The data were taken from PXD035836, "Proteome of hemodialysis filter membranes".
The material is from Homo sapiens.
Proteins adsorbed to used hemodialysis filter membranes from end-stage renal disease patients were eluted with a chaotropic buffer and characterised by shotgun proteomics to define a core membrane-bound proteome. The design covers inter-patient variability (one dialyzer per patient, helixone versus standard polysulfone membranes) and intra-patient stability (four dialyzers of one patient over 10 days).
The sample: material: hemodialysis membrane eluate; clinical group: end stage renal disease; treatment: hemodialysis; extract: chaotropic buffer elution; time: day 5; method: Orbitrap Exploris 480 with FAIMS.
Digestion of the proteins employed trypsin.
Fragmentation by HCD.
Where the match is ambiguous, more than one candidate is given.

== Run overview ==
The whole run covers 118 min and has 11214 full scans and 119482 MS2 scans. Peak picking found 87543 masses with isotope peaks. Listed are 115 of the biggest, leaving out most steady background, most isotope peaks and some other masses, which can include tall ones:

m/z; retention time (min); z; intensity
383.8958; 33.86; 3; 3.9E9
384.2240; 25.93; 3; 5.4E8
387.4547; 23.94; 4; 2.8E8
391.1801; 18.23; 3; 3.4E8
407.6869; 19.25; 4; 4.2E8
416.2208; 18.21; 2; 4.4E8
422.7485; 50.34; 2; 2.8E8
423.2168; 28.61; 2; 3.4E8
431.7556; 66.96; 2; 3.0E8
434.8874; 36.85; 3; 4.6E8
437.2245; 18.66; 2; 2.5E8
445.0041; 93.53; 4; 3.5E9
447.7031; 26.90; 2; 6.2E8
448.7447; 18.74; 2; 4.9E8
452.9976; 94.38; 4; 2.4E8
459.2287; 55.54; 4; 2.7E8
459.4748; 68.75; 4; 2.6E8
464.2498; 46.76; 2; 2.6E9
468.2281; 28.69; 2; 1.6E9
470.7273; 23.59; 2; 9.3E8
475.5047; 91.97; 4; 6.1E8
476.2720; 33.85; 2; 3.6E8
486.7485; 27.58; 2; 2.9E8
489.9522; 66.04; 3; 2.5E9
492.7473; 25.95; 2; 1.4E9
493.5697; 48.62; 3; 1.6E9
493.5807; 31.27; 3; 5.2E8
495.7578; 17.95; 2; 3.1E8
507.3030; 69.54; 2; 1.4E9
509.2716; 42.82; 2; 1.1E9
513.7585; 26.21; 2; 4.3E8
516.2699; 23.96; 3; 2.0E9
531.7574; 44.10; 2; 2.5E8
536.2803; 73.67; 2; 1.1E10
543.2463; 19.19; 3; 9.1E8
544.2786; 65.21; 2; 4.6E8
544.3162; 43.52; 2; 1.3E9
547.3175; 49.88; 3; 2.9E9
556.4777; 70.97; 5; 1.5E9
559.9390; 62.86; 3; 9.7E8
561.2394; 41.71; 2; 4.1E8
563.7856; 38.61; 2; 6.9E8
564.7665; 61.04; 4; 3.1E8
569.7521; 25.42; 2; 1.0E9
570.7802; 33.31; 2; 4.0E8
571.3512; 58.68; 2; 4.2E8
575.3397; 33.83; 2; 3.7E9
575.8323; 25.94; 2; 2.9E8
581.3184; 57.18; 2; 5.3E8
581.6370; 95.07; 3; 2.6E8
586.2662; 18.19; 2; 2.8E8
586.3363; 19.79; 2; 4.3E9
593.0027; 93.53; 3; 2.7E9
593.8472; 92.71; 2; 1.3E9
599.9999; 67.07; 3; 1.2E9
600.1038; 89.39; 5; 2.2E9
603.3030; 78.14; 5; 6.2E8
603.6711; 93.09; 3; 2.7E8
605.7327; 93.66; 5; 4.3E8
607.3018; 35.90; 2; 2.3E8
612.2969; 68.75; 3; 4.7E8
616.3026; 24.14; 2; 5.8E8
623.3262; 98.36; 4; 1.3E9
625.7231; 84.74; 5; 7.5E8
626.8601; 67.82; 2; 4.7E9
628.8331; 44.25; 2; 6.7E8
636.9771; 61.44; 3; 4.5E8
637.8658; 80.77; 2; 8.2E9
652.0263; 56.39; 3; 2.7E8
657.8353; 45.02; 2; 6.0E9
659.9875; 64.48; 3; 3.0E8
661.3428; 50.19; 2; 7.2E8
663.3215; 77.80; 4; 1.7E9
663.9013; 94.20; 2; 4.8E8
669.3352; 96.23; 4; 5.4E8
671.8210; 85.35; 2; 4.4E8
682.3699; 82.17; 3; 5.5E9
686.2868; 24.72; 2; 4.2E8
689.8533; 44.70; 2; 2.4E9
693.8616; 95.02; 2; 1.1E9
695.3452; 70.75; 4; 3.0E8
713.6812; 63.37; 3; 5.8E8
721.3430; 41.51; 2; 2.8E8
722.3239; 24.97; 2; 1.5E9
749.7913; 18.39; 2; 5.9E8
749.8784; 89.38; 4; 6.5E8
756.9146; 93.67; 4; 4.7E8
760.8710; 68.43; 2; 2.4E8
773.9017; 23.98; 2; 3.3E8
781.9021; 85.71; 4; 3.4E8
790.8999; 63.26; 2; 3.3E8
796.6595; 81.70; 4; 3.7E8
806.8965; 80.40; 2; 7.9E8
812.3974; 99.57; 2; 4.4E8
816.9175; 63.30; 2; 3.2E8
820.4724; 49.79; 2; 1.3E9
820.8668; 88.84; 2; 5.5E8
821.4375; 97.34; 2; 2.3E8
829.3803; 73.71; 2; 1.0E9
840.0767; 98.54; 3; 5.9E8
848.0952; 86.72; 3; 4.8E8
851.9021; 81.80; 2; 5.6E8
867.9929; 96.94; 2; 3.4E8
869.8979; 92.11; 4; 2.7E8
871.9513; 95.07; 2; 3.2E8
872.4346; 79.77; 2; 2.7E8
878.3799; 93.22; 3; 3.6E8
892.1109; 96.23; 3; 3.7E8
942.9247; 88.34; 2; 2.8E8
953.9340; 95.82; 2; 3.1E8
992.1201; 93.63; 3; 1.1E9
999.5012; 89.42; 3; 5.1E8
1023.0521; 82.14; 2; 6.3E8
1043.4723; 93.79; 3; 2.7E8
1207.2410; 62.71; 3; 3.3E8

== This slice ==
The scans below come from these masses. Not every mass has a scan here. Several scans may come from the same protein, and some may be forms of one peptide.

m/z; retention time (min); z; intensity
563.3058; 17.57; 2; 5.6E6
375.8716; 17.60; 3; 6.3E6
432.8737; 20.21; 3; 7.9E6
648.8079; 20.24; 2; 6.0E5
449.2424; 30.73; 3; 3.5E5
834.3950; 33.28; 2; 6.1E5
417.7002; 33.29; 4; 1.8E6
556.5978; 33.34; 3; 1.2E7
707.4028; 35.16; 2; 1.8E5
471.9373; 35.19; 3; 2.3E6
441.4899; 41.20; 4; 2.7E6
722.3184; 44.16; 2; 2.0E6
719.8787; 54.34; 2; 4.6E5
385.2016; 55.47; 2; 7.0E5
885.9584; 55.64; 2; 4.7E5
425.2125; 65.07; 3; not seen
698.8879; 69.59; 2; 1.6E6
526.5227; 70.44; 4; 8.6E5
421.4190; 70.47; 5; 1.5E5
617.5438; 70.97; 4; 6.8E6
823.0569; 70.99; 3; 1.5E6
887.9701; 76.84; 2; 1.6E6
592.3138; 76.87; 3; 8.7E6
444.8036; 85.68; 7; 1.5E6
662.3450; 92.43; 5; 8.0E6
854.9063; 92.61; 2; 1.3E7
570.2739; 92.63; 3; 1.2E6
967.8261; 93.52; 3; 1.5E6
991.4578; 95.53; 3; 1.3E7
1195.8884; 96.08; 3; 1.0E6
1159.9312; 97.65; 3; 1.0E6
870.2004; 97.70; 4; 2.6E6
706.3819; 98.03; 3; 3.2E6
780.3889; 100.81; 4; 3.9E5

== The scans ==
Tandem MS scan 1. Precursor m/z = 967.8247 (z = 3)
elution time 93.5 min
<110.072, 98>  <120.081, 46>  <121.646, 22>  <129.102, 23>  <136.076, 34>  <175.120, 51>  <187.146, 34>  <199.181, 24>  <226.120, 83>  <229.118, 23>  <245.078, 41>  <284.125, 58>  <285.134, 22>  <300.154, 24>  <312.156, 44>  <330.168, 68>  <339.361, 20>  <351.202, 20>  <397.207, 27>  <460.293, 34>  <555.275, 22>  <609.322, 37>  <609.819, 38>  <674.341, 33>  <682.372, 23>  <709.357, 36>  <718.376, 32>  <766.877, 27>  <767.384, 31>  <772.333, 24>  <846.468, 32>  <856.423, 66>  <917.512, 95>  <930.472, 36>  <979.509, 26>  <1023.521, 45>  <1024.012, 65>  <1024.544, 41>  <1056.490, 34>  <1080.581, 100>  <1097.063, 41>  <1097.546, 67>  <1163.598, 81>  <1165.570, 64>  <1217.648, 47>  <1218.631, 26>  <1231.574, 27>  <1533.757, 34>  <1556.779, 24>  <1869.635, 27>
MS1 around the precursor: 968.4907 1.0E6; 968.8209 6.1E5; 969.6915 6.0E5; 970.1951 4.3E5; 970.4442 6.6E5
Peak identities: 175.120 (y1), 460.293 (y4), 718.376 (y6), 846.468 (y7), 917.512 (y8), 1080.581 (y9), 1217.648 (y10), 609.322 (y10²⁺), 766.877 (y13²⁺), 1023.521 (y18²⁺), 1097.063 (y19²⁺), 1165.570 (y20²⁺), 330.168 (b3), 709.357 (b6), 856.423 (b7), 1056.490 (b9), 312.156 (b3-H2O), 187.146 (a2), 229.118 (internal-DL), 245.078 (internal-DE), 285.134 (internal-HF), 110.072 (immonium H), 120.081 (immonium F), 136.076 (immonium Y), 609.819 (y10²⁺ 13C), 767.384 (y13²⁺ 13C)
Putative peptide: ITDLEHFAESLIADEHYAKEEIATR
Estimated confidence: fairly confident, 90%
Protein: Spectrin alpha chain, erythrocytic 1 (SPTA1, P02549)

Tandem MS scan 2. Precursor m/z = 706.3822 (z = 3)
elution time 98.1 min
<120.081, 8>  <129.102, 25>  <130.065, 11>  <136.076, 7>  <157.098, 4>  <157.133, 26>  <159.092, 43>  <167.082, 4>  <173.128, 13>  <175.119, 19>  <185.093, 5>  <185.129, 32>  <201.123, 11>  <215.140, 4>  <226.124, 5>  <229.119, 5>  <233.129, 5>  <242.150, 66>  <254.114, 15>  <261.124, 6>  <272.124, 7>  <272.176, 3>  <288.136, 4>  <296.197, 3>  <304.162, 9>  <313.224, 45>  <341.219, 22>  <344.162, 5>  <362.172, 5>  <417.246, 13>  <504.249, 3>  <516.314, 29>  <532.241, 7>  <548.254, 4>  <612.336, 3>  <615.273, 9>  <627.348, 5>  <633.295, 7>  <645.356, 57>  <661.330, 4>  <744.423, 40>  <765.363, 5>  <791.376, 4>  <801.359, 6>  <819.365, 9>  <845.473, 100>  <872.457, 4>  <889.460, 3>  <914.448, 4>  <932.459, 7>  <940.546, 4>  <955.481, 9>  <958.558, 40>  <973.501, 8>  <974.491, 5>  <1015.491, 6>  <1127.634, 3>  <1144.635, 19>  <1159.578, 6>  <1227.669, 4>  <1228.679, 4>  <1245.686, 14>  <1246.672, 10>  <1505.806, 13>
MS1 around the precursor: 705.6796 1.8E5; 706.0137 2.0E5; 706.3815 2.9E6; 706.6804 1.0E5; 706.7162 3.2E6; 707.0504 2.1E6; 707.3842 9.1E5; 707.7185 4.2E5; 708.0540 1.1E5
Peak identities: 175.119 (y1), 304.162 (y2), 417.246 (y3), 516.314 (y4), 645.356 (y5), 744.423 (y6), 845.473 (y7), 958.558 (y8), 1144.635 (y9), 1245.686 (y10), 1505.806 (y12), 185.129 (b2), 242.150 (b3), 341.219 (b4), 612.336 (b7), 872.457 (b9), 973.501 (b10), 1159.578 (b11), 627.348 (y5-H2O), 940.546 (y8-H2O), 1227.669 (y10-H2O), 955.481 (b10-H2O), 157.133 (a2), 313.224 (a4), 129.102 (internal-GV-CO), 157.098 (internal-GV), 167.082 (internal-PS-H2O), 173.128 (internal-TV-CO), 185.093 (internal-PS), 201.123 (internal-TV), 215.140 (internal-LT), 229.119 (internal-VE), 233.129 (internal-PY-CO), 254.114 (internal-PSS-H2O), 261.124 (internal-PY), 272.124 (internal-PSS), 288.136 (internal-TW), 344.162 (internal-PYT-H2O), 362.172 (internal-PYT), 532.241 (internal-PSSPY), 548.254 (internal-PYTW), 136.076 (immonium Y), 159.092 (immonium W), 1228.679 (y10-H2O 13C)
Putative peptide: ALGVPSSPYTWLTVEVLER
Estimated confidence: confident, 99%
Protein: Spectrin alpha chain, erythrocytic 1 (SPTA1, P02549)

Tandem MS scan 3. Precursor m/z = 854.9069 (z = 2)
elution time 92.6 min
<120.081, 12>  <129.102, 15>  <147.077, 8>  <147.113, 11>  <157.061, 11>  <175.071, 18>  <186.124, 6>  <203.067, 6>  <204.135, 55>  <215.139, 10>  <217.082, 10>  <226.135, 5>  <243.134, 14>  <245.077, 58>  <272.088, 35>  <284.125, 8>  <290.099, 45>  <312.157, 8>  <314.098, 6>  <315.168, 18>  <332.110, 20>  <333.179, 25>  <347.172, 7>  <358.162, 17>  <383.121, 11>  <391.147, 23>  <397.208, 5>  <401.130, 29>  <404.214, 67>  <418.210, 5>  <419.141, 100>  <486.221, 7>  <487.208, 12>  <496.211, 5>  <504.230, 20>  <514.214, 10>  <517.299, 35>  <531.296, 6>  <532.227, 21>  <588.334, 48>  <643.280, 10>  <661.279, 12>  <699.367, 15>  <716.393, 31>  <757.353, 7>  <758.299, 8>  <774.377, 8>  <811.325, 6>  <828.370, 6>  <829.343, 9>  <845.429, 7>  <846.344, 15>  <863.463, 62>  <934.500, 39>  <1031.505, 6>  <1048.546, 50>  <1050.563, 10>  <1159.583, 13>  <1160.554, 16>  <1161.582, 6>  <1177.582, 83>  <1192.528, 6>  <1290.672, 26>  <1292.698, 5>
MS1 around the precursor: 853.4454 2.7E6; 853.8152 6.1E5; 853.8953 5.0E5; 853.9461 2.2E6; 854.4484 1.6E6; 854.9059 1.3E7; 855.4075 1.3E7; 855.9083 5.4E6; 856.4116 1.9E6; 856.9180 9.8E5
Peak identities: 147.113 (y1), 204.135 (y2), 333.179 (y3), 404.214 (y4), 517.299 (y5), 588.334 (y6), 716.393 (y7), 863.463 (y8), 934.500 (y9), 1048.546 (y10), 1177.582 (y11), 1290.672 (y12), 175.071 (b2), 290.099 (b3), 419.141 (b4), 532.227 (b5), 846.344 (b8), 1192.528 (b11), 129.102 (y1-H2O), 186.124 (y2-H2O), 315.168 (y3-H2O), 699.367 (y7-NH3), 1031.505 (y10-NH3), 1159.583 (y11-H2O), 1160.554 (y11-NH3), 157.061 (b2-H2O), 272.088 (b3-H2O), 401.130 (b4-H2O), 514.214 (b5-H2O), 147.077 (a2), 391.147 (a4), 504.230 (a5), 203.067 (internal-SD), 215.139 (internal-EI-CO), 217.082 (internal-DE-CO), 243.134 (internal-EI), 245.077 (internal-DE), 314.098 (internal-SDE-H2O), 332.110 (internal-SDE), 347.172 (internal-AFQ), 358.162 (internal-DEI), 418.210 (internal-AFQA), 486.221 (internal-EIEN), 120.081 (immonium F)
Putative peptide: SSDEIENAFQALAEGK
Estimated confidence: confident, 99%
Protein: Spectrin alpha chain, erythrocytic 1 (SPTA1, P02549)

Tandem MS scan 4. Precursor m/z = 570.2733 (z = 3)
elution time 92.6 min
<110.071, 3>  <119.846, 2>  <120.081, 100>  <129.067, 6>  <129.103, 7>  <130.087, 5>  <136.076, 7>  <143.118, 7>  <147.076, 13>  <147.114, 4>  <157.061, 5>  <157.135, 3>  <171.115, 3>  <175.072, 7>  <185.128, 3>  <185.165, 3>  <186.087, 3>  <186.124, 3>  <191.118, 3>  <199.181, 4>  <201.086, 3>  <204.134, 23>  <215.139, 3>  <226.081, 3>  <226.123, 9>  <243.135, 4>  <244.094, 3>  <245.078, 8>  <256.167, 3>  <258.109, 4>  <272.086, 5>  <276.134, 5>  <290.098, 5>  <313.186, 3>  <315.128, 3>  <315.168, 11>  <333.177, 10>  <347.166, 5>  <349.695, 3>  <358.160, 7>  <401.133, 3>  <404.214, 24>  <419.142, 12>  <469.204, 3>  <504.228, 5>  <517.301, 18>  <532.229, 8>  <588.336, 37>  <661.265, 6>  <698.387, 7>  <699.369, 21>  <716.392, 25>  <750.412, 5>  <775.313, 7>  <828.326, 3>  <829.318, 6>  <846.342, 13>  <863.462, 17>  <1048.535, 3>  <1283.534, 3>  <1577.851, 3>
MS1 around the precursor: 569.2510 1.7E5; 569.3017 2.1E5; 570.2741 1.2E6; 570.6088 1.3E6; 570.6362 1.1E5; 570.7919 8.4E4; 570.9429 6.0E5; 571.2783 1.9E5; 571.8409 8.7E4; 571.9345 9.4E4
Same neutral mass as scan 3, in a different charge state and at about the same time. The peaks in common include that scan's y2, y3, y4, y5, y6, y7, y8 and y10.
Peak identities: 147.114 (y1), 204.134 (y2), 333.177 (y3), 404.214 (y4), 517.301 (y5), 588.336 (y6), 716.392 (y7), 863.462 (y8), 1048.535 (y10), 175.072 (b2), 290.098 (b3), 419.142 (b4), 532.229 (b5), 661.265 (b6), 775.313 (b7), 846.342 (b8), 129.103 (y1-H2O), 130.087 (y1-NH3), 186.124 (y2-H2O), 315.168 (y3-H2O), 698.387 (y7-H2O), 699.369 (y7-NH3), 349.695 (y7-H2O²⁺), 157.061 (b2-H2O), 272.086 (b3-H2O), 401.133 (b4-H2O), 828.326 (b8-H2O), 829.318 (b8-NH3), 147.076 (a2), 504.228 (a5), 157.135 (internal-AL-CO), 185.128 (internal-AL), 186.087 (internal-NA), 201.086 (internal-AE), 215.139 (internal-EI-CO), 226.081 (internal-EN-H2O), 243.135 (internal-EI), 244.094 (internal-EN), 245.078 (internal-DE), 256.167 (internal-ALA), 258.109 (internal-AEG), 276.134 (internal-FQ), 313.186 (internal-QAL), 315.128 (internal-ENA), 358.160 (internal-DEI), 120.081 (immonium F)
Putative peptide: SSDEIENAFQALAEGK
Estimated confidence: confident, 99%
Protein: Spectrin alpha chain, erythrocytic 1 (SPTA1, P02549)

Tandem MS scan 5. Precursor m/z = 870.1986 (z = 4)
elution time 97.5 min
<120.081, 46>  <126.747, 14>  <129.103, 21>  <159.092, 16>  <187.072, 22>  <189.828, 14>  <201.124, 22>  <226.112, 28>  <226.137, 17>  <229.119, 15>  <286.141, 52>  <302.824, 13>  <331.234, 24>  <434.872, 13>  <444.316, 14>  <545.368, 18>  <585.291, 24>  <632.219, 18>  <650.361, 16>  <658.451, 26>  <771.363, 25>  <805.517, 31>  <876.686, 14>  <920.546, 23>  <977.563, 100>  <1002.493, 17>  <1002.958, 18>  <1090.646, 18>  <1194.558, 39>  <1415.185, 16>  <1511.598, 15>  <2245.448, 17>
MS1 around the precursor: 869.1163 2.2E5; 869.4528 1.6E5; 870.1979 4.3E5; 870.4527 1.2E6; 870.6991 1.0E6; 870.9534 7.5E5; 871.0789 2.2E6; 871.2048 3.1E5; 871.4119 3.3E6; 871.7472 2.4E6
Peak identities: 331.234 (y3), 444.316 (y4), 545.368 (y5), 658.451 (y6), 805.517 (y7), 920.546 (y8), 977.563 (y9), 1090.646 (y10), 187.072 (b2), 286.141 (b3), 585.291 (b6), 771.363 (b7), 129.103 (y1-H2O), 201.124 (y2-NH3), 229.119 (internal-VE), 120.081 (immonium F), 159.092 (immonium W)
Putative peptide: ADVVEAWIADKETSLKTNGN(deam)GADLGDFLTLLAK via the M+1 peak
Estimated confidence: tentative, 45%
Close rivals: ADVVEAWIADKETSLKTN(deam)GNGADLGDFLTLLAK via the M+1 peak (tentative, 45%)
Protein: Spectrin alpha chain, erythrocytic 1 (SPTA1, P02549)

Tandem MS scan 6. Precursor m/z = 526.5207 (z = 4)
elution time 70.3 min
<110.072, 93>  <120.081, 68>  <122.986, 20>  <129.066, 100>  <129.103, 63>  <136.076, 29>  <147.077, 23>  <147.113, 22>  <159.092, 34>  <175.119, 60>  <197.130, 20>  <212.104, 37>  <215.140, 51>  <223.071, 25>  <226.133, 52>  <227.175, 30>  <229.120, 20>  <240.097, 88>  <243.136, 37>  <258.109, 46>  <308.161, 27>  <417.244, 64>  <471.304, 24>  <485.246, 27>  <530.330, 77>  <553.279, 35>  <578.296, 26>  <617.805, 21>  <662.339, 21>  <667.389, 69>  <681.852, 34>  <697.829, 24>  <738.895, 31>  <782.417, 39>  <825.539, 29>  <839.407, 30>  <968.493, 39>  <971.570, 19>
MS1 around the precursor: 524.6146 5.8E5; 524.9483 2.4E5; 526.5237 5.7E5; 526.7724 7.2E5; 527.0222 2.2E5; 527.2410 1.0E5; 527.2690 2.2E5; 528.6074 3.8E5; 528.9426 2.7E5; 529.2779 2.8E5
Peak identities: 175.119 (y1), 417.244 (y3), 530.330 (y4), 667.389 (y5), 782.417 (y6), 968.493 (y7), 553.279 (y8²⁺), 617.805 (y9²⁺), 681.852 (y10²⁺), 578.296 (y13³⁺), 258.109 (b2), 240.097 (b2-H2O), 215.140 (internal-LE-CO), 227.175 (internal-LL), 243.136 (internal-LE), 110.072 (immonium H), 159.092 (immonium W)
Putative peptide: EQLEQLKEHWDHLLER
Estimated confidence: confident, 99%
Protein: Spectrin alpha chain, erythrocytic 1 (SPTA1, P02549)

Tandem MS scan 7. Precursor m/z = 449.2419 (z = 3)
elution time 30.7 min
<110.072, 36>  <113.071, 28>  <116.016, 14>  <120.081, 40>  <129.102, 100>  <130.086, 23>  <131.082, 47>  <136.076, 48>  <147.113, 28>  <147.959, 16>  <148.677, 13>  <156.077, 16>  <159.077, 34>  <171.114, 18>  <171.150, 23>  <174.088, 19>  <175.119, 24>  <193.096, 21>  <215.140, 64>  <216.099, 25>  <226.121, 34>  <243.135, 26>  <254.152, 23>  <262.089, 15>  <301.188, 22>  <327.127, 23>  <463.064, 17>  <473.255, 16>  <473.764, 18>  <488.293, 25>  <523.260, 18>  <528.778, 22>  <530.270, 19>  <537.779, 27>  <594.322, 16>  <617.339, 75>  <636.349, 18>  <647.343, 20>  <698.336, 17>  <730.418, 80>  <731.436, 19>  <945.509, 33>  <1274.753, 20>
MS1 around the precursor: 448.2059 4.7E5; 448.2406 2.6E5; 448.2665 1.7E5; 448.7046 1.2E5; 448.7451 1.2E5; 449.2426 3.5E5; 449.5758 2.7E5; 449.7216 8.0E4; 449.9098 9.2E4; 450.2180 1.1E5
Peak identities: 175.119 (y1), 488.293 (y4), 617.339 (y5), 730.418 (y6), 945.509 (y8), 473.255 (y8²⁺), 537.779 (y9²⁺), 594.322 (y10²⁺), 159.077 (b2), 528.778 (y9-H2O²⁺), 254.152 (b3-H2O), 131.082 (a2)
Putative peptide: GTLESQLEANKR
Estimated confidence: confident, 99%
Protein: Spectrin alpha chain, erythrocytic 1 (SPTA1, P02549)

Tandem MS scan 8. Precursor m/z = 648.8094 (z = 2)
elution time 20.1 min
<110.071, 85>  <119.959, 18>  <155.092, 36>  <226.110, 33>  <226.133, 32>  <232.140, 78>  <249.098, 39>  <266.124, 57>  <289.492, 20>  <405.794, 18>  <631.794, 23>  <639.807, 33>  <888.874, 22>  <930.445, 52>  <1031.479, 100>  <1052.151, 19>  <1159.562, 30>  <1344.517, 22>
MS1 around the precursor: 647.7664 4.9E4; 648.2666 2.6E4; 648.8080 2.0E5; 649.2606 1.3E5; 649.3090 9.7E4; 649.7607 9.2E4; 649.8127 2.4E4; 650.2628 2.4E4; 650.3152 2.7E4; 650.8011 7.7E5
Peak identities: 232.140 (y2), 930.445 (y8), 1031.479 (y9), 1159.562 (y10), 266.124 (b2), 249.098 (b2-NH3), 639.807 (parent-H2O²⁺), 110.071 (immonium H)
Putative peptide: HQTFAHEVDGR
Estimated confidence: fairly confident, 90%
Protein: Spectrin alpha chain, erythrocytic 1 (SPTA1, P02549)

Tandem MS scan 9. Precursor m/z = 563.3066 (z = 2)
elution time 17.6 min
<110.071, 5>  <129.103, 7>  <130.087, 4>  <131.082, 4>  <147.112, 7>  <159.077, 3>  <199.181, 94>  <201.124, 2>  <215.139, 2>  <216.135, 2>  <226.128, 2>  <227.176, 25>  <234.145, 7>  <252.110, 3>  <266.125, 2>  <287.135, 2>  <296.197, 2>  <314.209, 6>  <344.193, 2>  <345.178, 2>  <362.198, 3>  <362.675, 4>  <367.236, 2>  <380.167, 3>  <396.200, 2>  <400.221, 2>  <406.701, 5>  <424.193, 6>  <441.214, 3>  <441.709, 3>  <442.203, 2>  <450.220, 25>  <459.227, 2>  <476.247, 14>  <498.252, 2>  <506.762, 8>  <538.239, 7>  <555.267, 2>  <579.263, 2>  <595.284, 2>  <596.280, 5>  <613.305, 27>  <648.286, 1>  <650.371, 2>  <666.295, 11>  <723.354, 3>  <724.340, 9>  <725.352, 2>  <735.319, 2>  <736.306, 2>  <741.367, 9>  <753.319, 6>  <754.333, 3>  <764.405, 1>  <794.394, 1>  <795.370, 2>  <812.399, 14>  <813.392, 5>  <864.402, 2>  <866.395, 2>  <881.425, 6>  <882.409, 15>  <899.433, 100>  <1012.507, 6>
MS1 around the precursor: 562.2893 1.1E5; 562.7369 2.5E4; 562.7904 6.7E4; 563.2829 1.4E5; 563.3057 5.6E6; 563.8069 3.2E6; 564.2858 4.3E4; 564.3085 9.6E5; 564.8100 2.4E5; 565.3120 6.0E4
Peak identities: 147.112 (y1), 234.145 (y2), 362.198 (y3), 476.247 (y4), 613.305 (y5), 741.367 (y6), 812.399 (y7), 406.701 (y7²⁺), 899.433 (y8), 450.220 (y8²⁺), 1012.507 (y9), 506.762 (y9²⁺), 227.176 (b2), 314.209 (b3), 650.371 (b6), 764.405 (b7), 129.103 (y1-H2O), 130.087 (y1-NH3), 216.135 (y2-H2O), 344.193 (y3-H2O), 345.178 (y3-NH3), 459.227 (y4-NH3), 596.280 (y5-NH3), 723.354 (y6-H2O), 724.340 (y6-NH3), 362.675 (y6-NH3²⁺), 794.394 (y7-H2O), 795.370 (y7-NH3), 881.425 (y8-H2O), 882.409 (y8-NH3), 441.214 (y8-H2O²⁺), 441.709 (y8-NH3²⁺), 498.252 (y9-NH3²⁺), 296.197 (b3-H2O), 367.236 (b4-H2O), 199.181 (a2), 131.082 (internal-SA-CO), 159.077 (internal-SA), 201.124 (internal-IS), 252.110 (internal-HN), 266.125 (internal-QH), 287.135 (internal-SAQ), 380.167 (internal-QHN), 400.221 (internal-ISAQ), 424.193 (internal-SAQH), 110.071 (immonium H)
Putative peptide: LISAQHNQSK
Estimated confidence: confident, 99%
Protein: Spectrin alpha chain, erythrocytic 1 (SPTA1, P02549)

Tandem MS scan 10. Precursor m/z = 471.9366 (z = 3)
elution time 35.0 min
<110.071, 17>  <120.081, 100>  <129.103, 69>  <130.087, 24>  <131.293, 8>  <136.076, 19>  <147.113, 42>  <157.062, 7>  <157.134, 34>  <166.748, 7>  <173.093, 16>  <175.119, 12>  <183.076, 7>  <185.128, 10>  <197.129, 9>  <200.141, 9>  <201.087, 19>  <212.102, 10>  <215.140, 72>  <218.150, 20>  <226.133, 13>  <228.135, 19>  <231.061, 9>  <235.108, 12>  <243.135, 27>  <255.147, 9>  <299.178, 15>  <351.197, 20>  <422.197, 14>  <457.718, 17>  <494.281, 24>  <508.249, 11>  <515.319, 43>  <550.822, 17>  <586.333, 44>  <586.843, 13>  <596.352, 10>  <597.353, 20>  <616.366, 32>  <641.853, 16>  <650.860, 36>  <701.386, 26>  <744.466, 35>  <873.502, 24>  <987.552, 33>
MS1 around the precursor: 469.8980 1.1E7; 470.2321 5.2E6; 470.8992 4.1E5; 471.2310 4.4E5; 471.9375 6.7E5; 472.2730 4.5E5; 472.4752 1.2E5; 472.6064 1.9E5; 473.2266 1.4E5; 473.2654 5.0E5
Peak identities: 147.113 (y1), 218.150 (y2), 515.319 (y5), 616.366 (y6), 744.466 (y7), 873.502 (y8), 987.552 (y9), 494.281 (y9²⁺), 550.822 (y10²⁺), 586.333 (y11²⁺), 650.860 (y12²⁺), 243.135 (b2), 129.103 (y1-H2O), 130.087 (y1-NH3), 200.141 (y2-H2O), 641.853 (y12-H2O²⁺), 215.140 (a2), 157.134 (internal-AL-CO), 173.093 (internal-EA-CO), 183.076 (internal-EA-H2O), 185.128 (internal-AL), 201.087 (internal-EA), 228.135 (internal-LN)
Putative peptide: IEALNEKTPSLAK
Estimated confidence: confident, 99%
Protein: Spectrin alpha chain, erythrocytic 1 (SPTA1, P02549)

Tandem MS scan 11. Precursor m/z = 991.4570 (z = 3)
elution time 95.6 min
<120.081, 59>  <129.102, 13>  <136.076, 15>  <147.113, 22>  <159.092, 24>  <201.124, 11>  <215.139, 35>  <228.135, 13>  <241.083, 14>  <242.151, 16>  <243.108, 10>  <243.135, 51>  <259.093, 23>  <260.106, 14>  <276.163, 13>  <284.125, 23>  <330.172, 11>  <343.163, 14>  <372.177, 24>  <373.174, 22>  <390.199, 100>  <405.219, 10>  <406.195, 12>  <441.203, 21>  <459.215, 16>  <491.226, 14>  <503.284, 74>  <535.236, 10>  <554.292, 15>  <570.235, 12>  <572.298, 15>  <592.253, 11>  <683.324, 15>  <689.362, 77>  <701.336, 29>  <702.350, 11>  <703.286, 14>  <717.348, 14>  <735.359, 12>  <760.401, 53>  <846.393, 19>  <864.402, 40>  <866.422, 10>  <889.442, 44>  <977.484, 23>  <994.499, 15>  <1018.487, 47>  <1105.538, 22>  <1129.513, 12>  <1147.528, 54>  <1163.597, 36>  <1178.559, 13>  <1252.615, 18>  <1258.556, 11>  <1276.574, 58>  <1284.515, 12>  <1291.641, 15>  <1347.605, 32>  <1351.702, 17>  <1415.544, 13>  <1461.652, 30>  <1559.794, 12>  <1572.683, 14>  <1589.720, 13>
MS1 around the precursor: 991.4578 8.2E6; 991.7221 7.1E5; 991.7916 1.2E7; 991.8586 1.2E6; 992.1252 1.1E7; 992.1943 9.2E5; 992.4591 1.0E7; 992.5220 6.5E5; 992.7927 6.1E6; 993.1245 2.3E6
Peak identities: 147.113 (y1), 390.199 (y3), 503.284 (y4), 689.362 (y5), 760.401 (y6), 889.442 (y7), 1018.487 (y8), 1147.528 (y9), 1276.574 (y10), 1347.605 (y11), 1461.652 (y12), 1589.720 (y13), 243.135 (b2), 372.177 (b3), 572.298 (b5), 701.336 (b6), 864.402 (b7), 977.484 (b8), 1105.538 (b9), 1252.615 (b10), 129.102 (y1-H2O), 373.174 (y3-NH3), 1129.513 (y9-H2O), 1258.556 (y10-H2O), 1572.683 (y13-NH3), 441.203 (b4-H2O), 683.324 (b6-H2O), 846.393 (b7-H2O), 215.139 (a2), 201.124 (internal-SL), 228.135 (internal-IN), 241.083 (internal-EE-H2O), 242.151 (internal-LQ), 243.108 (internal-QN), 259.093 (internal-EE), 260.106 (internal-MQ), 535.236 (internal-QFMQ), 120.081 (immonium F), 136.076 (immonium Y), 159.092 (immonium W)
Putative peptide: LEESLEYLQFMQNAEEEEAWINEK
Estimated confidence: confident, 99%
Protein: Spectrin alpha chain, erythrocytic 1 (SPTA1, P02549)
Likely co-fragmented peptide: SHC(cam)IAEVENDEMPADLPSLAADFVESK/3 at m/z 992.12, with 866.422 (y8), 1163.597 (y11), 1284.515 (b11), 1559.794 (y15)

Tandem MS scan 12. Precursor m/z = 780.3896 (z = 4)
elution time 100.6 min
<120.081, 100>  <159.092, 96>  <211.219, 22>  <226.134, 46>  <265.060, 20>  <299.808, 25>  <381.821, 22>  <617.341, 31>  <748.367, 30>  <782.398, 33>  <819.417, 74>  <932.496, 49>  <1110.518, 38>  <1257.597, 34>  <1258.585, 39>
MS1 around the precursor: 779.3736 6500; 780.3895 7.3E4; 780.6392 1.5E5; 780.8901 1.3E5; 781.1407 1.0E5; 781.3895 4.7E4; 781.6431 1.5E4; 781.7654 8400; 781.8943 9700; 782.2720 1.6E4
Peak identities: 617.341 (y5), 748.367 (y6), 819.417 (y7), 932.496 (y8), 1110.518 (b9), 1257.597 (b10), 120.081 (immonium F), 159.092 (immonium W)
Putative peptide: FNTSIRDFEFWLSEAETLLAMKDQAR
Estimated confidence: tentative, 60%
Protein: Spectrin alpha chain, erythrocytic 1 (SPTA1, P02549), if the peptide is right

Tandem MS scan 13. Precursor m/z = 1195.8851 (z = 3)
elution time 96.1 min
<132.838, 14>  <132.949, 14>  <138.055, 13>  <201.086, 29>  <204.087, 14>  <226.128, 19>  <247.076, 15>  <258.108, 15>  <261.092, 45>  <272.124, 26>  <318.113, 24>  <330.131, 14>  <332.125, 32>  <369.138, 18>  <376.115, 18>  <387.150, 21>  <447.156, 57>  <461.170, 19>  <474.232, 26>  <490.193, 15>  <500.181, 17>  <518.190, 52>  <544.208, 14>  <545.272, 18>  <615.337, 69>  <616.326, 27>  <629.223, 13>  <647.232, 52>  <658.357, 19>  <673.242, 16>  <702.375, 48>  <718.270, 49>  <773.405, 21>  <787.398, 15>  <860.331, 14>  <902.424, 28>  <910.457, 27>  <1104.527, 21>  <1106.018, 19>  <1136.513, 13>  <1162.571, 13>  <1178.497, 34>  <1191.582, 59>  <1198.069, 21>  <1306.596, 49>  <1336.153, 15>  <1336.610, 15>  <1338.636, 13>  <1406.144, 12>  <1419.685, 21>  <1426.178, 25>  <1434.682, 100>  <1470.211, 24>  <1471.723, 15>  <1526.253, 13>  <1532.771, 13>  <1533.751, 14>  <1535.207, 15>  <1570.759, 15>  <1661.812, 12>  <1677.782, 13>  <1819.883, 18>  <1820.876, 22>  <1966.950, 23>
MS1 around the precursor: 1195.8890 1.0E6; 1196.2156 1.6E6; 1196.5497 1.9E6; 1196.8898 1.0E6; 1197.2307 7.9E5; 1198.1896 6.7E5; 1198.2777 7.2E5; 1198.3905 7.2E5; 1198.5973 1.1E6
Peak identities: 615.337 (y5), 702.375 (y6), 773.405 (y7), 910.457 (y8), 1104.527 (y10), 1191.582 (y11), 1306.596 (y12), 1419.685 (y13), 1532.771 (y14), 1661.812 (y15), 1819.883 (y17), 1966.950 (y18), 1106.018 (y20²⁺), 1162.571 (y21²⁺), 1198.069 (y22²⁺), 1434.682 (y26²⁺), 1470.211 (y27²⁺), 318.113 (b3), 447.156 (b4), 518.190 (b5), 647.232 (b6), 718.270 (b7), 1426.178 (y26-NH3²⁺), 500.181 (b5-H2O), 629.223 (b6-H2O), 490.193 (a5), 201.086 (internal-EA), 247.076 (internal-DM), 261.092 (internal-ME), 272.124 (internal-AEA), 330.131 (internal-EAE), 332.125 (internal-MEA), 376.115 (internal-DME), 461.170 (internal-MEAE), 474.232 (internal-PTFQ), 545.272 (internal-PTFQA), 658.357 (internal-PTFQAL), 1820.876 (y17 13C)
Putative peptide: ADMEAEAPTFQALEDFSAELIDSGHHASPEIEK
Estimated confidence: confident, 99%
Protein: Spectrin alpha chain, erythrocytic 1 (SPTA1, P02549)

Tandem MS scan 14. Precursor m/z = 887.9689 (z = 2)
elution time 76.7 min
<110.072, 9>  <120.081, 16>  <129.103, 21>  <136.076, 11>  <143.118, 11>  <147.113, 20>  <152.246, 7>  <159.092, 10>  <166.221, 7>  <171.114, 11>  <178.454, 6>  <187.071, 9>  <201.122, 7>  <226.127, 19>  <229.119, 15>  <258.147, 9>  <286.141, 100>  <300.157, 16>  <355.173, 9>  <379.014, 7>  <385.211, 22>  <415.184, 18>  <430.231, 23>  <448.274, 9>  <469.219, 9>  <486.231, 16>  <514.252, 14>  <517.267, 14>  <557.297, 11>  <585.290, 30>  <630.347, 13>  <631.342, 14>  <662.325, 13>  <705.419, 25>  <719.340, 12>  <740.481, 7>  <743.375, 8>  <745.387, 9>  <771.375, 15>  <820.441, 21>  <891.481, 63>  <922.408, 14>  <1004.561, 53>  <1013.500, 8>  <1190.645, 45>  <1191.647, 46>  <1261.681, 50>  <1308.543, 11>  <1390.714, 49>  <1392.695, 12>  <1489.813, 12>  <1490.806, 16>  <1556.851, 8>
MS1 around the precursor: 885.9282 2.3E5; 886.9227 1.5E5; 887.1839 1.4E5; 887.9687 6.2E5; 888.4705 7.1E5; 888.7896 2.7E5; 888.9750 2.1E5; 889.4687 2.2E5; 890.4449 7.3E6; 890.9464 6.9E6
Peak identities: 147.113 (y1), 448.274 (y4), 705.419 (y6), 820.441 (y7), 891.481 (y8), 1004.561 (y9), 1190.645 (y10), 1261.681 (y11), 631.342 (y11²⁺), 1390.714 (y12), 1489.813 (y13), 745.387 (y13²⁺), 187.071 (b2), 286.141 (b3), 385.211 (b4), 514.252 (b5), 585.290 (b6), 771.375 (b7), 129.103 (y1-H2O), 258.147 (a3), 557.297 (a6), 743.375 (a7), 201.122 (internal-SL), 229.119 (internal-VE), 300.157 (internal-VEA), 159.092 (immonium W), 1191.647 (y10 13C), 1490.806 (y13 13C)
Putative peptide: ADVVEAWIADKETSLK
Estimated confidence: confident, 99%
Protein: Spectrin alpha chain, erythrocytic 1 (SPTA1, P02549)

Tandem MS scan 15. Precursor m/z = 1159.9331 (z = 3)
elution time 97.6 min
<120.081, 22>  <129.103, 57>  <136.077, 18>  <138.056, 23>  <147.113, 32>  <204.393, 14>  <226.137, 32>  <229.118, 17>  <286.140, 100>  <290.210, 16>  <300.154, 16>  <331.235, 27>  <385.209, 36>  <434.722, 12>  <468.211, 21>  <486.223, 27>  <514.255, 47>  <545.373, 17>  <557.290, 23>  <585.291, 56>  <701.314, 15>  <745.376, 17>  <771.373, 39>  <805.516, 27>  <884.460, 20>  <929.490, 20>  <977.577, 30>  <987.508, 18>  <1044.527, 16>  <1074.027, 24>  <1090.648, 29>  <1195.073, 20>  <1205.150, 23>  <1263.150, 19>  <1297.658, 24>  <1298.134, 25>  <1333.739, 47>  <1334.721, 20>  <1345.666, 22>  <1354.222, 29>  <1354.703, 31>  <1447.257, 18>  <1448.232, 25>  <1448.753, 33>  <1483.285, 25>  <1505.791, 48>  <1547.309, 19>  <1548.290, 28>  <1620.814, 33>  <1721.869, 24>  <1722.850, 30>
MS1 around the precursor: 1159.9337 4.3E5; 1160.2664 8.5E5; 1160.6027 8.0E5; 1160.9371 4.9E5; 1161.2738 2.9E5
Peak identities: 147.113 (y1), 331.235 (y3), 545.373 (y5), 805.516 (y7), 977.577 (y9), 1090.648 (y10), 1333.739 (y13), 1448.753 (y14), 1505.791 (y15), 286.140 (b3), 385.209 (b4), 514.255 (b5), 585.291 (b6), 771.373 (b7), 884.460 (b8), 929.490 (b17²⁺), 129.103 (y1-H2O), 229.118 (internal-VE), 300.154 (internal-VEA), 120.081 (immonium F)
Putative peptide: ADVVEAWIADKETSLKTNGN(deam)GADLGDFLTLLAK via the M+1 peak
Estimated confidence: fairly confident, 85%
Close rivals: ADVVEAWIADKETSLKTN(deam)GNGADLGDFLTLLAK via the M+1 peak (doubtful, 5%)
Protein: Spectrin alpha chain, erythrocytic 1 (SPTA1, P02549)

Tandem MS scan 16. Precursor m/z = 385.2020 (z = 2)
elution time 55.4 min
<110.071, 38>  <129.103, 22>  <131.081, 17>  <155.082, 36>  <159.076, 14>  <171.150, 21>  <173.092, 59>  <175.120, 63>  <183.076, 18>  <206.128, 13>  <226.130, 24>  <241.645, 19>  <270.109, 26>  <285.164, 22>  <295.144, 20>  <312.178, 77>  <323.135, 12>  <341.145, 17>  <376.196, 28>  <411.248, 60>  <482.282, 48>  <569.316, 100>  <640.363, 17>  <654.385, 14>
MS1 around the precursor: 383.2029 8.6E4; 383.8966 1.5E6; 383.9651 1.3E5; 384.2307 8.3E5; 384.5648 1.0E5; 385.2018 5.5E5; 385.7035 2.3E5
Peak identities: 175.120 (y1), 312.178 (y2), 411.248 (y3), 482.282 (y4), 241.645 (y4²⁺), 569.316 (y5), 285.164 (y5²⁺), 183.076 (b2-H2O), 270.109 (b3-H2O), 341.145 (b4-H2O), 173.092 (a2), 376.196 (parent-H2O²⁺), 131.081 (internal-AS-CO), 159.076 (internal-AS), 110.071 (immonium H)
Putative peptide: EASAVHR
Estimated confidence: confident, 99%
Protein: Spectrin alpha chain, erythrocytic 1 (SPTA1, P02549)

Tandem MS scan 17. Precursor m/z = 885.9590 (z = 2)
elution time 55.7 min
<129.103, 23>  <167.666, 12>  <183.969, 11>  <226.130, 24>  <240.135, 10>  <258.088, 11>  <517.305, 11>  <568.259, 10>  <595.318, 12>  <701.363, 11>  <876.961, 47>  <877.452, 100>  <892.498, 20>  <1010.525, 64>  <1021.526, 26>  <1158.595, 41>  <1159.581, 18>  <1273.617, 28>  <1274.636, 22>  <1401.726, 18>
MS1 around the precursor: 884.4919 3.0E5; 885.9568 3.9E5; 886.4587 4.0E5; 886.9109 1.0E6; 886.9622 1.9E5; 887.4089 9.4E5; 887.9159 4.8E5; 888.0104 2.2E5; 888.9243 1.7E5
Peak identities: 517.305 (y5), 892.498 (y8), 1021.526 (y9), 1158.595 (y10), 1273.617 (y11), 1401.726 (y12), 701.363 (y12²⁺), 595.318 (b5-H2O), 876.961 (parent-H2O²⁺), 877.452 (parent-NH3²⁺)
Putative peptide: QLQKDHEDFLASLAR
Estimated confidence: fairly confident, 90%
Protein: Spectrin alpha chain, erythrocytic 1 (SPTA1, P02549)

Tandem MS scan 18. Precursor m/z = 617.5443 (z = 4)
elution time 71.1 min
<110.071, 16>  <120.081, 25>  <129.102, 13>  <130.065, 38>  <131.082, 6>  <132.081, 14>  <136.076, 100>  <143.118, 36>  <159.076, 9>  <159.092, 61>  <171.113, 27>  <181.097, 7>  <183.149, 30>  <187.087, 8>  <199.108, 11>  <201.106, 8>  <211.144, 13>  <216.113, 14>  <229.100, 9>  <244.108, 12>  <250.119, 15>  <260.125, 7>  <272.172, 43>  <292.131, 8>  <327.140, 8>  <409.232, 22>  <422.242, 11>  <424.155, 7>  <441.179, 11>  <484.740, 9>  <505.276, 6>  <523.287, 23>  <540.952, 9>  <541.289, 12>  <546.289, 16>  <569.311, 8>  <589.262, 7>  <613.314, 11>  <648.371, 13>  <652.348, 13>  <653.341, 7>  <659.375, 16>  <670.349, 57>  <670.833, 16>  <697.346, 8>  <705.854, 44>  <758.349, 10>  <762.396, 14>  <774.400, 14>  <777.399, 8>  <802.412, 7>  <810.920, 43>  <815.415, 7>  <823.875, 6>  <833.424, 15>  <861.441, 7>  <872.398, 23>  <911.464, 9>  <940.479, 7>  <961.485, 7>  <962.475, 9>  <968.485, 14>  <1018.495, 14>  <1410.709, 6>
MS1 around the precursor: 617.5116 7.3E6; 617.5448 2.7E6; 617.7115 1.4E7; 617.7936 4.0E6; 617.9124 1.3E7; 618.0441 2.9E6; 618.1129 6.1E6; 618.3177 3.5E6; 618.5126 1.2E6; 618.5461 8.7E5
Peak identities: 648.371 (y5), 758.349 (y12²⁺), 823.875 (y13²⁺), 872.398 (y14²⁺), 171.113 (b2), 129.102 (y1-H2O), 143.118 (a2), 441.179 (internal-NYY), 110.071 (immonium H), 120.081 (immonium F), 136.076 (immonium Y)
Putative peptide: GLNYYLPMVEEDEHEPKFEK
Estimated confidence: fairly confident, 90%
Protein: Spectrin alpha chain, erythrocytic 1 (SPTA1, P02549)

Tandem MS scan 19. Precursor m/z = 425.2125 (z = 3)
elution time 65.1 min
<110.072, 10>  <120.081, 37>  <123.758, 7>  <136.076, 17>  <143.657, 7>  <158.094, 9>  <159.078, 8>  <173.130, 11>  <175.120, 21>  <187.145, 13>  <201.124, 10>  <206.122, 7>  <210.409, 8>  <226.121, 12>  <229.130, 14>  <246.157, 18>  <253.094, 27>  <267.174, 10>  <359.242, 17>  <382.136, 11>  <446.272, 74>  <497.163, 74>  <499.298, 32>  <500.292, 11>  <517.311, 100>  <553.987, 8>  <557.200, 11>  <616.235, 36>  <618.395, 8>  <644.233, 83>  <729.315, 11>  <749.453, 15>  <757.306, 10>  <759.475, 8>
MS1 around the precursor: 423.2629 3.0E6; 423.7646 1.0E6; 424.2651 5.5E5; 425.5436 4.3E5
Peak identities: 175.120 (y1), 246.157 (y2), 359.242 (y3), 446.272 (y4), 517.311 (y5), 253.094 (b2), 382.136 (b3), 497.163 (b4), 644.233 (b5), 158.094 (y1-NH3), 229.130 (y2-NH3), 499.298 (y5-H2O), 616.235 (a5), 159.078 (internal-AS), 173.130 (internal-SL-CO), 201.124 (internal-SL), 110.072 (immonium H), 120.081 (immonium F)
Putative peptide: DHEDFLASLAR
Estimated confidence: confident, 99%
Protein: Spectrin alpha chain, erythrocytic 1 (SPTA1, P02549)

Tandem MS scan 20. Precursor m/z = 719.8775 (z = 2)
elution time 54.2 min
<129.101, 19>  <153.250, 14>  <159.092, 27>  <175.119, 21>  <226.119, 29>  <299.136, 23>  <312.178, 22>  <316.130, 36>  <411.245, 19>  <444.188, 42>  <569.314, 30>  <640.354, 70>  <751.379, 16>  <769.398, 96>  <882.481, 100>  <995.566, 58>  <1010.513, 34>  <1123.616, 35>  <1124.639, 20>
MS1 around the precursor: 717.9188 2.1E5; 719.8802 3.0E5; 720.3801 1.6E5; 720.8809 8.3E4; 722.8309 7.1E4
Relative to scan 16, the neutral mass is about 669.35 Da heavier. Shared peaks include that scan's y1, y2, y3 and y5.
Peak identities: 175.119 (y1), 312.178 (y2), 411.245 (y3), 569.314 (y5), 640.354 (y6), 769.398 (y7), 882.481 (y8), 995.566 (y9), 1123.616 (y10), 316.130 (b2), 444.188 (b3), 751.379 (y7-H2O), 159.092 (immonium W)
Putative peptide: WEQLLEASAVHR
Estimated confidence: confident, 99%
Protein: Spectrin alpha chain, erythrocytic 1 (SPTA1, P02549)

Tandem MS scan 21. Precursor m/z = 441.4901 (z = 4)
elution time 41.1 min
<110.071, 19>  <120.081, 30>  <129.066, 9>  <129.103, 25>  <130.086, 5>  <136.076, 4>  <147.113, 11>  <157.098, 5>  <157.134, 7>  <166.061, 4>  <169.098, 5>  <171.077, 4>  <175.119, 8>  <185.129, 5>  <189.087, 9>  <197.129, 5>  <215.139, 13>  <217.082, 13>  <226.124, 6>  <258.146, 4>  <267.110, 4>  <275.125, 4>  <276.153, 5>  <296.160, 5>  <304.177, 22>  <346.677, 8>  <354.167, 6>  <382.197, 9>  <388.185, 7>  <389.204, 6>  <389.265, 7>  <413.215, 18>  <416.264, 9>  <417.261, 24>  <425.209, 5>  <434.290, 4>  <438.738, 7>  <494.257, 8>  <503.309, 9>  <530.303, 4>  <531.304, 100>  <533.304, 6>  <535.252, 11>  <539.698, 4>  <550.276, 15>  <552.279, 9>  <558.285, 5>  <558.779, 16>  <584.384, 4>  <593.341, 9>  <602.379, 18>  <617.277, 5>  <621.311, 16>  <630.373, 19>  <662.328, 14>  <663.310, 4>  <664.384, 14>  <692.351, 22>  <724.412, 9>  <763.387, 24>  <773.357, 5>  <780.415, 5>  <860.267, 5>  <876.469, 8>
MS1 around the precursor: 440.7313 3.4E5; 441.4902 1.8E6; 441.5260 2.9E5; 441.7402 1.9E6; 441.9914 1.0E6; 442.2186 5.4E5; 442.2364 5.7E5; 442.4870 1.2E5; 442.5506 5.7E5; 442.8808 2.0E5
Peak identities: 147.113 (y1), 276.153 (y2), 413.215 (y3), 550.276 (y4), 621.311 (y5), 692.351 (y6), 346.677 (y6²⁺), 763.387 (y7), 382.197 (y7²⁺), 876.469 (y8), 438.738 (y8²⁺), 304.177 (b2), 417.261 (b3), 531.304 (b4), 630.373 (b5), 129.103 (y1-H2O), 130.086 (y1-NH3), 258.146 (y2-H2O), 494.257 (y9-H2O²⁺), 558.285 (y10-H2O²⁺), 558.779 (y10-NH3²⁺), 389.265 (a3), 503.309 (a4), 602.379 (a5), 157.134 (internal-LA-CO), 185.129 (internal-LA), 267.110 (internal-HE), 275.125 (internal-HH), 110.071 (immonium H), 120.081 (immonium F)
Putative peptide: RFLNVQELAAAHHEK
Estimated confidence: confident, 99%
Protein: Spectrin alpha chain, erythrocytic 1 (SPTA1, P02549)

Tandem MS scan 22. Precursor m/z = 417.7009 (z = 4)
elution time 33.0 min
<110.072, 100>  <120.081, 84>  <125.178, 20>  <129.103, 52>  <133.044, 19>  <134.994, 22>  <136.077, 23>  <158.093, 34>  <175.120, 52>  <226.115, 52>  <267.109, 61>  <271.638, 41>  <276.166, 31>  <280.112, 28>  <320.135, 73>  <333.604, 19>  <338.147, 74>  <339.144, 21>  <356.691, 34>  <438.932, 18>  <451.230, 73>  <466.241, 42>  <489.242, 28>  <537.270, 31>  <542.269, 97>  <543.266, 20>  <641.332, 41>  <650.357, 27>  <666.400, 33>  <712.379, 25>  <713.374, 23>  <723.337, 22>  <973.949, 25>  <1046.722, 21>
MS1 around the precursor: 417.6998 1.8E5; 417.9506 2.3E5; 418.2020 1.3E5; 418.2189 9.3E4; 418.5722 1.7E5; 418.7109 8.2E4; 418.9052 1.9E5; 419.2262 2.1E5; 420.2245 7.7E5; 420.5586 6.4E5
Peak identities: 175.120 (y1), 276.166 (y2), 542.269 (y4), 271.638 (y4²⁺), 641.332 (y5), 712.379 (y6), 356.691 (y6²⁺), 267.109 (b2), 338.147 (b3), 451.230 (b4), 226.115 (b4²⁺), 158.093 (y1-NH3), 320.135 (b3-H2O), 339.144 (b6-NH3²⁺), 110.072 (immonium H), 120.081 (immonium F)
Putative peptide: HEALENDFAVHETR
Estimated confidence: confident, 99%
Protein: Spectrin alpha chain, erythrocytic 1 (SPTA1, P02549)

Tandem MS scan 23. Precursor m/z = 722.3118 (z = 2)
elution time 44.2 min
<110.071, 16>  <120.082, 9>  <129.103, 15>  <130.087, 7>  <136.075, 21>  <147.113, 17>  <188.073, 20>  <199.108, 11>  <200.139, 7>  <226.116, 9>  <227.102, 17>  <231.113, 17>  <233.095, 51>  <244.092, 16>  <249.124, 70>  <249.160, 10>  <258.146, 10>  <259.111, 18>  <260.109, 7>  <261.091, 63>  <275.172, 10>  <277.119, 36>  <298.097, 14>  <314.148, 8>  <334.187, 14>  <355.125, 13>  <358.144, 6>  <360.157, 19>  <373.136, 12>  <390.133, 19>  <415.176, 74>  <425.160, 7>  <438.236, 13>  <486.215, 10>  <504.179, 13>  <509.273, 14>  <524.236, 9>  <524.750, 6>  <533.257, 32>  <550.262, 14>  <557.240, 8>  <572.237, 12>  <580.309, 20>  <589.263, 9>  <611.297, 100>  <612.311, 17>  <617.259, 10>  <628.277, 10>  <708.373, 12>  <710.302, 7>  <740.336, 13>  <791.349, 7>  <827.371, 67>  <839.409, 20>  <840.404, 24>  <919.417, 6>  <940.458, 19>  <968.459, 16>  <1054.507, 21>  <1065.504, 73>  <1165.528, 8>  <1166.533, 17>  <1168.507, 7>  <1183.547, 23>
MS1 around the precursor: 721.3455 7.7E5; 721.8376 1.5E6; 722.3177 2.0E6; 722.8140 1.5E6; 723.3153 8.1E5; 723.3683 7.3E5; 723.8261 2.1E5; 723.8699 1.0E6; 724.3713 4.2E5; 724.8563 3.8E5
Peak identities: 415.176 (y3), 611.297 (y5), 740.336 (y6), 827.371 (y7), 940.458 (y8), 1054.507 (y9), 1183.547 (y10), 261.091 (b2), 390.133 (b3), 504.179 (b4), 617.259 (b5), 260.109 (y2-H2O), 1165.528 (y10-H2O), 233.095 (a2), 589.263 (a5), 199.108 (internal-EP-CO), 227.102 (internal-EP), 244.092 (internal-EN), 298.097 (internal-HC(cam)), 334.187 (internal-PVH), 355.125 (internal-EEN-H2O), 373.136 (internal-EEN), 110.071 (immonium H)
Putative peptide: MEENLSEPVHC(cam)V
Estimated confidence: fairly confident, 90%
Protein: Spectrin alpha chain, erythrocytic 1 (SPTA1, P02549)

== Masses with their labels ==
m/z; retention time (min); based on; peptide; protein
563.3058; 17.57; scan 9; LISAQHNQSK; SPTA1
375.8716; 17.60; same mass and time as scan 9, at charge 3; LISAQHNQSK; SPTA1
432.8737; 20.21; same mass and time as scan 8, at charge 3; HQTFAHEVDGR; SPTA1
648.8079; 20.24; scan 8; HQTFAHEVDGR; SPTA1
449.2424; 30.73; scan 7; GTLESQLEANKR; SPTA1
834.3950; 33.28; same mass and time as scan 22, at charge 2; HEALENDFAVHETR; SPTA1
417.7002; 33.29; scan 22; HEALENDFAVHETR; SPTA1
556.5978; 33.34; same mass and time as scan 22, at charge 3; HEALENDFAVHETR; SPTA1
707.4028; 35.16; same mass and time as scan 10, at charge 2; IEALNEKTPSLAK; SPTA1
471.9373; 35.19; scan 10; IEALNEKTPSLAK; SPTA1
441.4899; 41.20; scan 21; RFLNVQELAAAHHEK; SPTA1
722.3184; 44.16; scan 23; MEENLSEPVHC(cam)V; SPTA1
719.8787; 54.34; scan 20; WEQLLEASAVHR; SPTA1
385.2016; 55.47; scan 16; EASAVHR; SPTA1
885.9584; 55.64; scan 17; QLQKDHEDFLASLAR; SPTA1
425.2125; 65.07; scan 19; DHEDFLASLAR; SPTA1
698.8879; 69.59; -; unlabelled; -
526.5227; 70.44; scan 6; EQLEQLKEHWDHLLER; SPTA1
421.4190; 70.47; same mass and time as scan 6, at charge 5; EQLEQLKEHWDHLLER; SPTA1
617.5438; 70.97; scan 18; GLNYYLPMVEEDEHEPKFEK; SPTA1
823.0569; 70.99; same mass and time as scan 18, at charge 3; GLNYYLPMVEEDEHEPKFEK; SPTA1
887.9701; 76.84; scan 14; ADVVEAWIADKETSLK; SPTA1
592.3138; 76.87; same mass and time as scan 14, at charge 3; ADVVEAWIADKETSLK; SPTA1
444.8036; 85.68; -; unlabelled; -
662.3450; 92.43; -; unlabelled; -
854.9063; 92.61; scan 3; SSDEIENAFQALAEGK; SPTA1
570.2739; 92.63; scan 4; SSDEIENAFQALAEGK; SPTA1
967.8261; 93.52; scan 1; ITDLEHFAESLIADEHYAKEEIATR; SPTA1
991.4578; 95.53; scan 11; LEESLEYLQFMQNAEEEEAWINEK; SPTA1
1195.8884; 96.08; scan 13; ADMEAEAPTFQALEDFSAELIDSGHHASPEIEK; SPTA1
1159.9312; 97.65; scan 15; ADVVEAWIADKETSLKTNGN(deam)GADLGDFLTLLAK via the M+1 peak; SPTA1
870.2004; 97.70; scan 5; ADVVEAWIADKETSLKTNGN(deam)GADLGDFLTLLAK via the M+1 peak (uncertain); SPTA1
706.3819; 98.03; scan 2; ALGVPSSPYTWLTVEVLER; SPTA1
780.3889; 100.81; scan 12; FNTSIRDFEFWLSEAETLLAMKDQAR (uncertain); SPTA1, if the peptide is right

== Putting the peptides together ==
- Scans 1, 2, 3, 4, 5, 6, 7, 8, 9, 10, 11, 13, 14, 15, 16, 17, 18, 19, 20, 21, 22 and 23: 20 peptides of Spectrin alpha chain, erythrocytic 1 (SPTA1, P02549). These scans cover residues 1336-1368, 1450-1474, 1541-1551, 1580-1595, 1694-1708, 1815-1838, 1861-1874, 1903-1915, 1937-1969, 1995-2004, 2017-2028, 2062-2073, 2080-2094, 2111-2129, 2190-2201, 2302-2321 and 2353-2368 of its 2419 residues. Scan 12 may belong here too.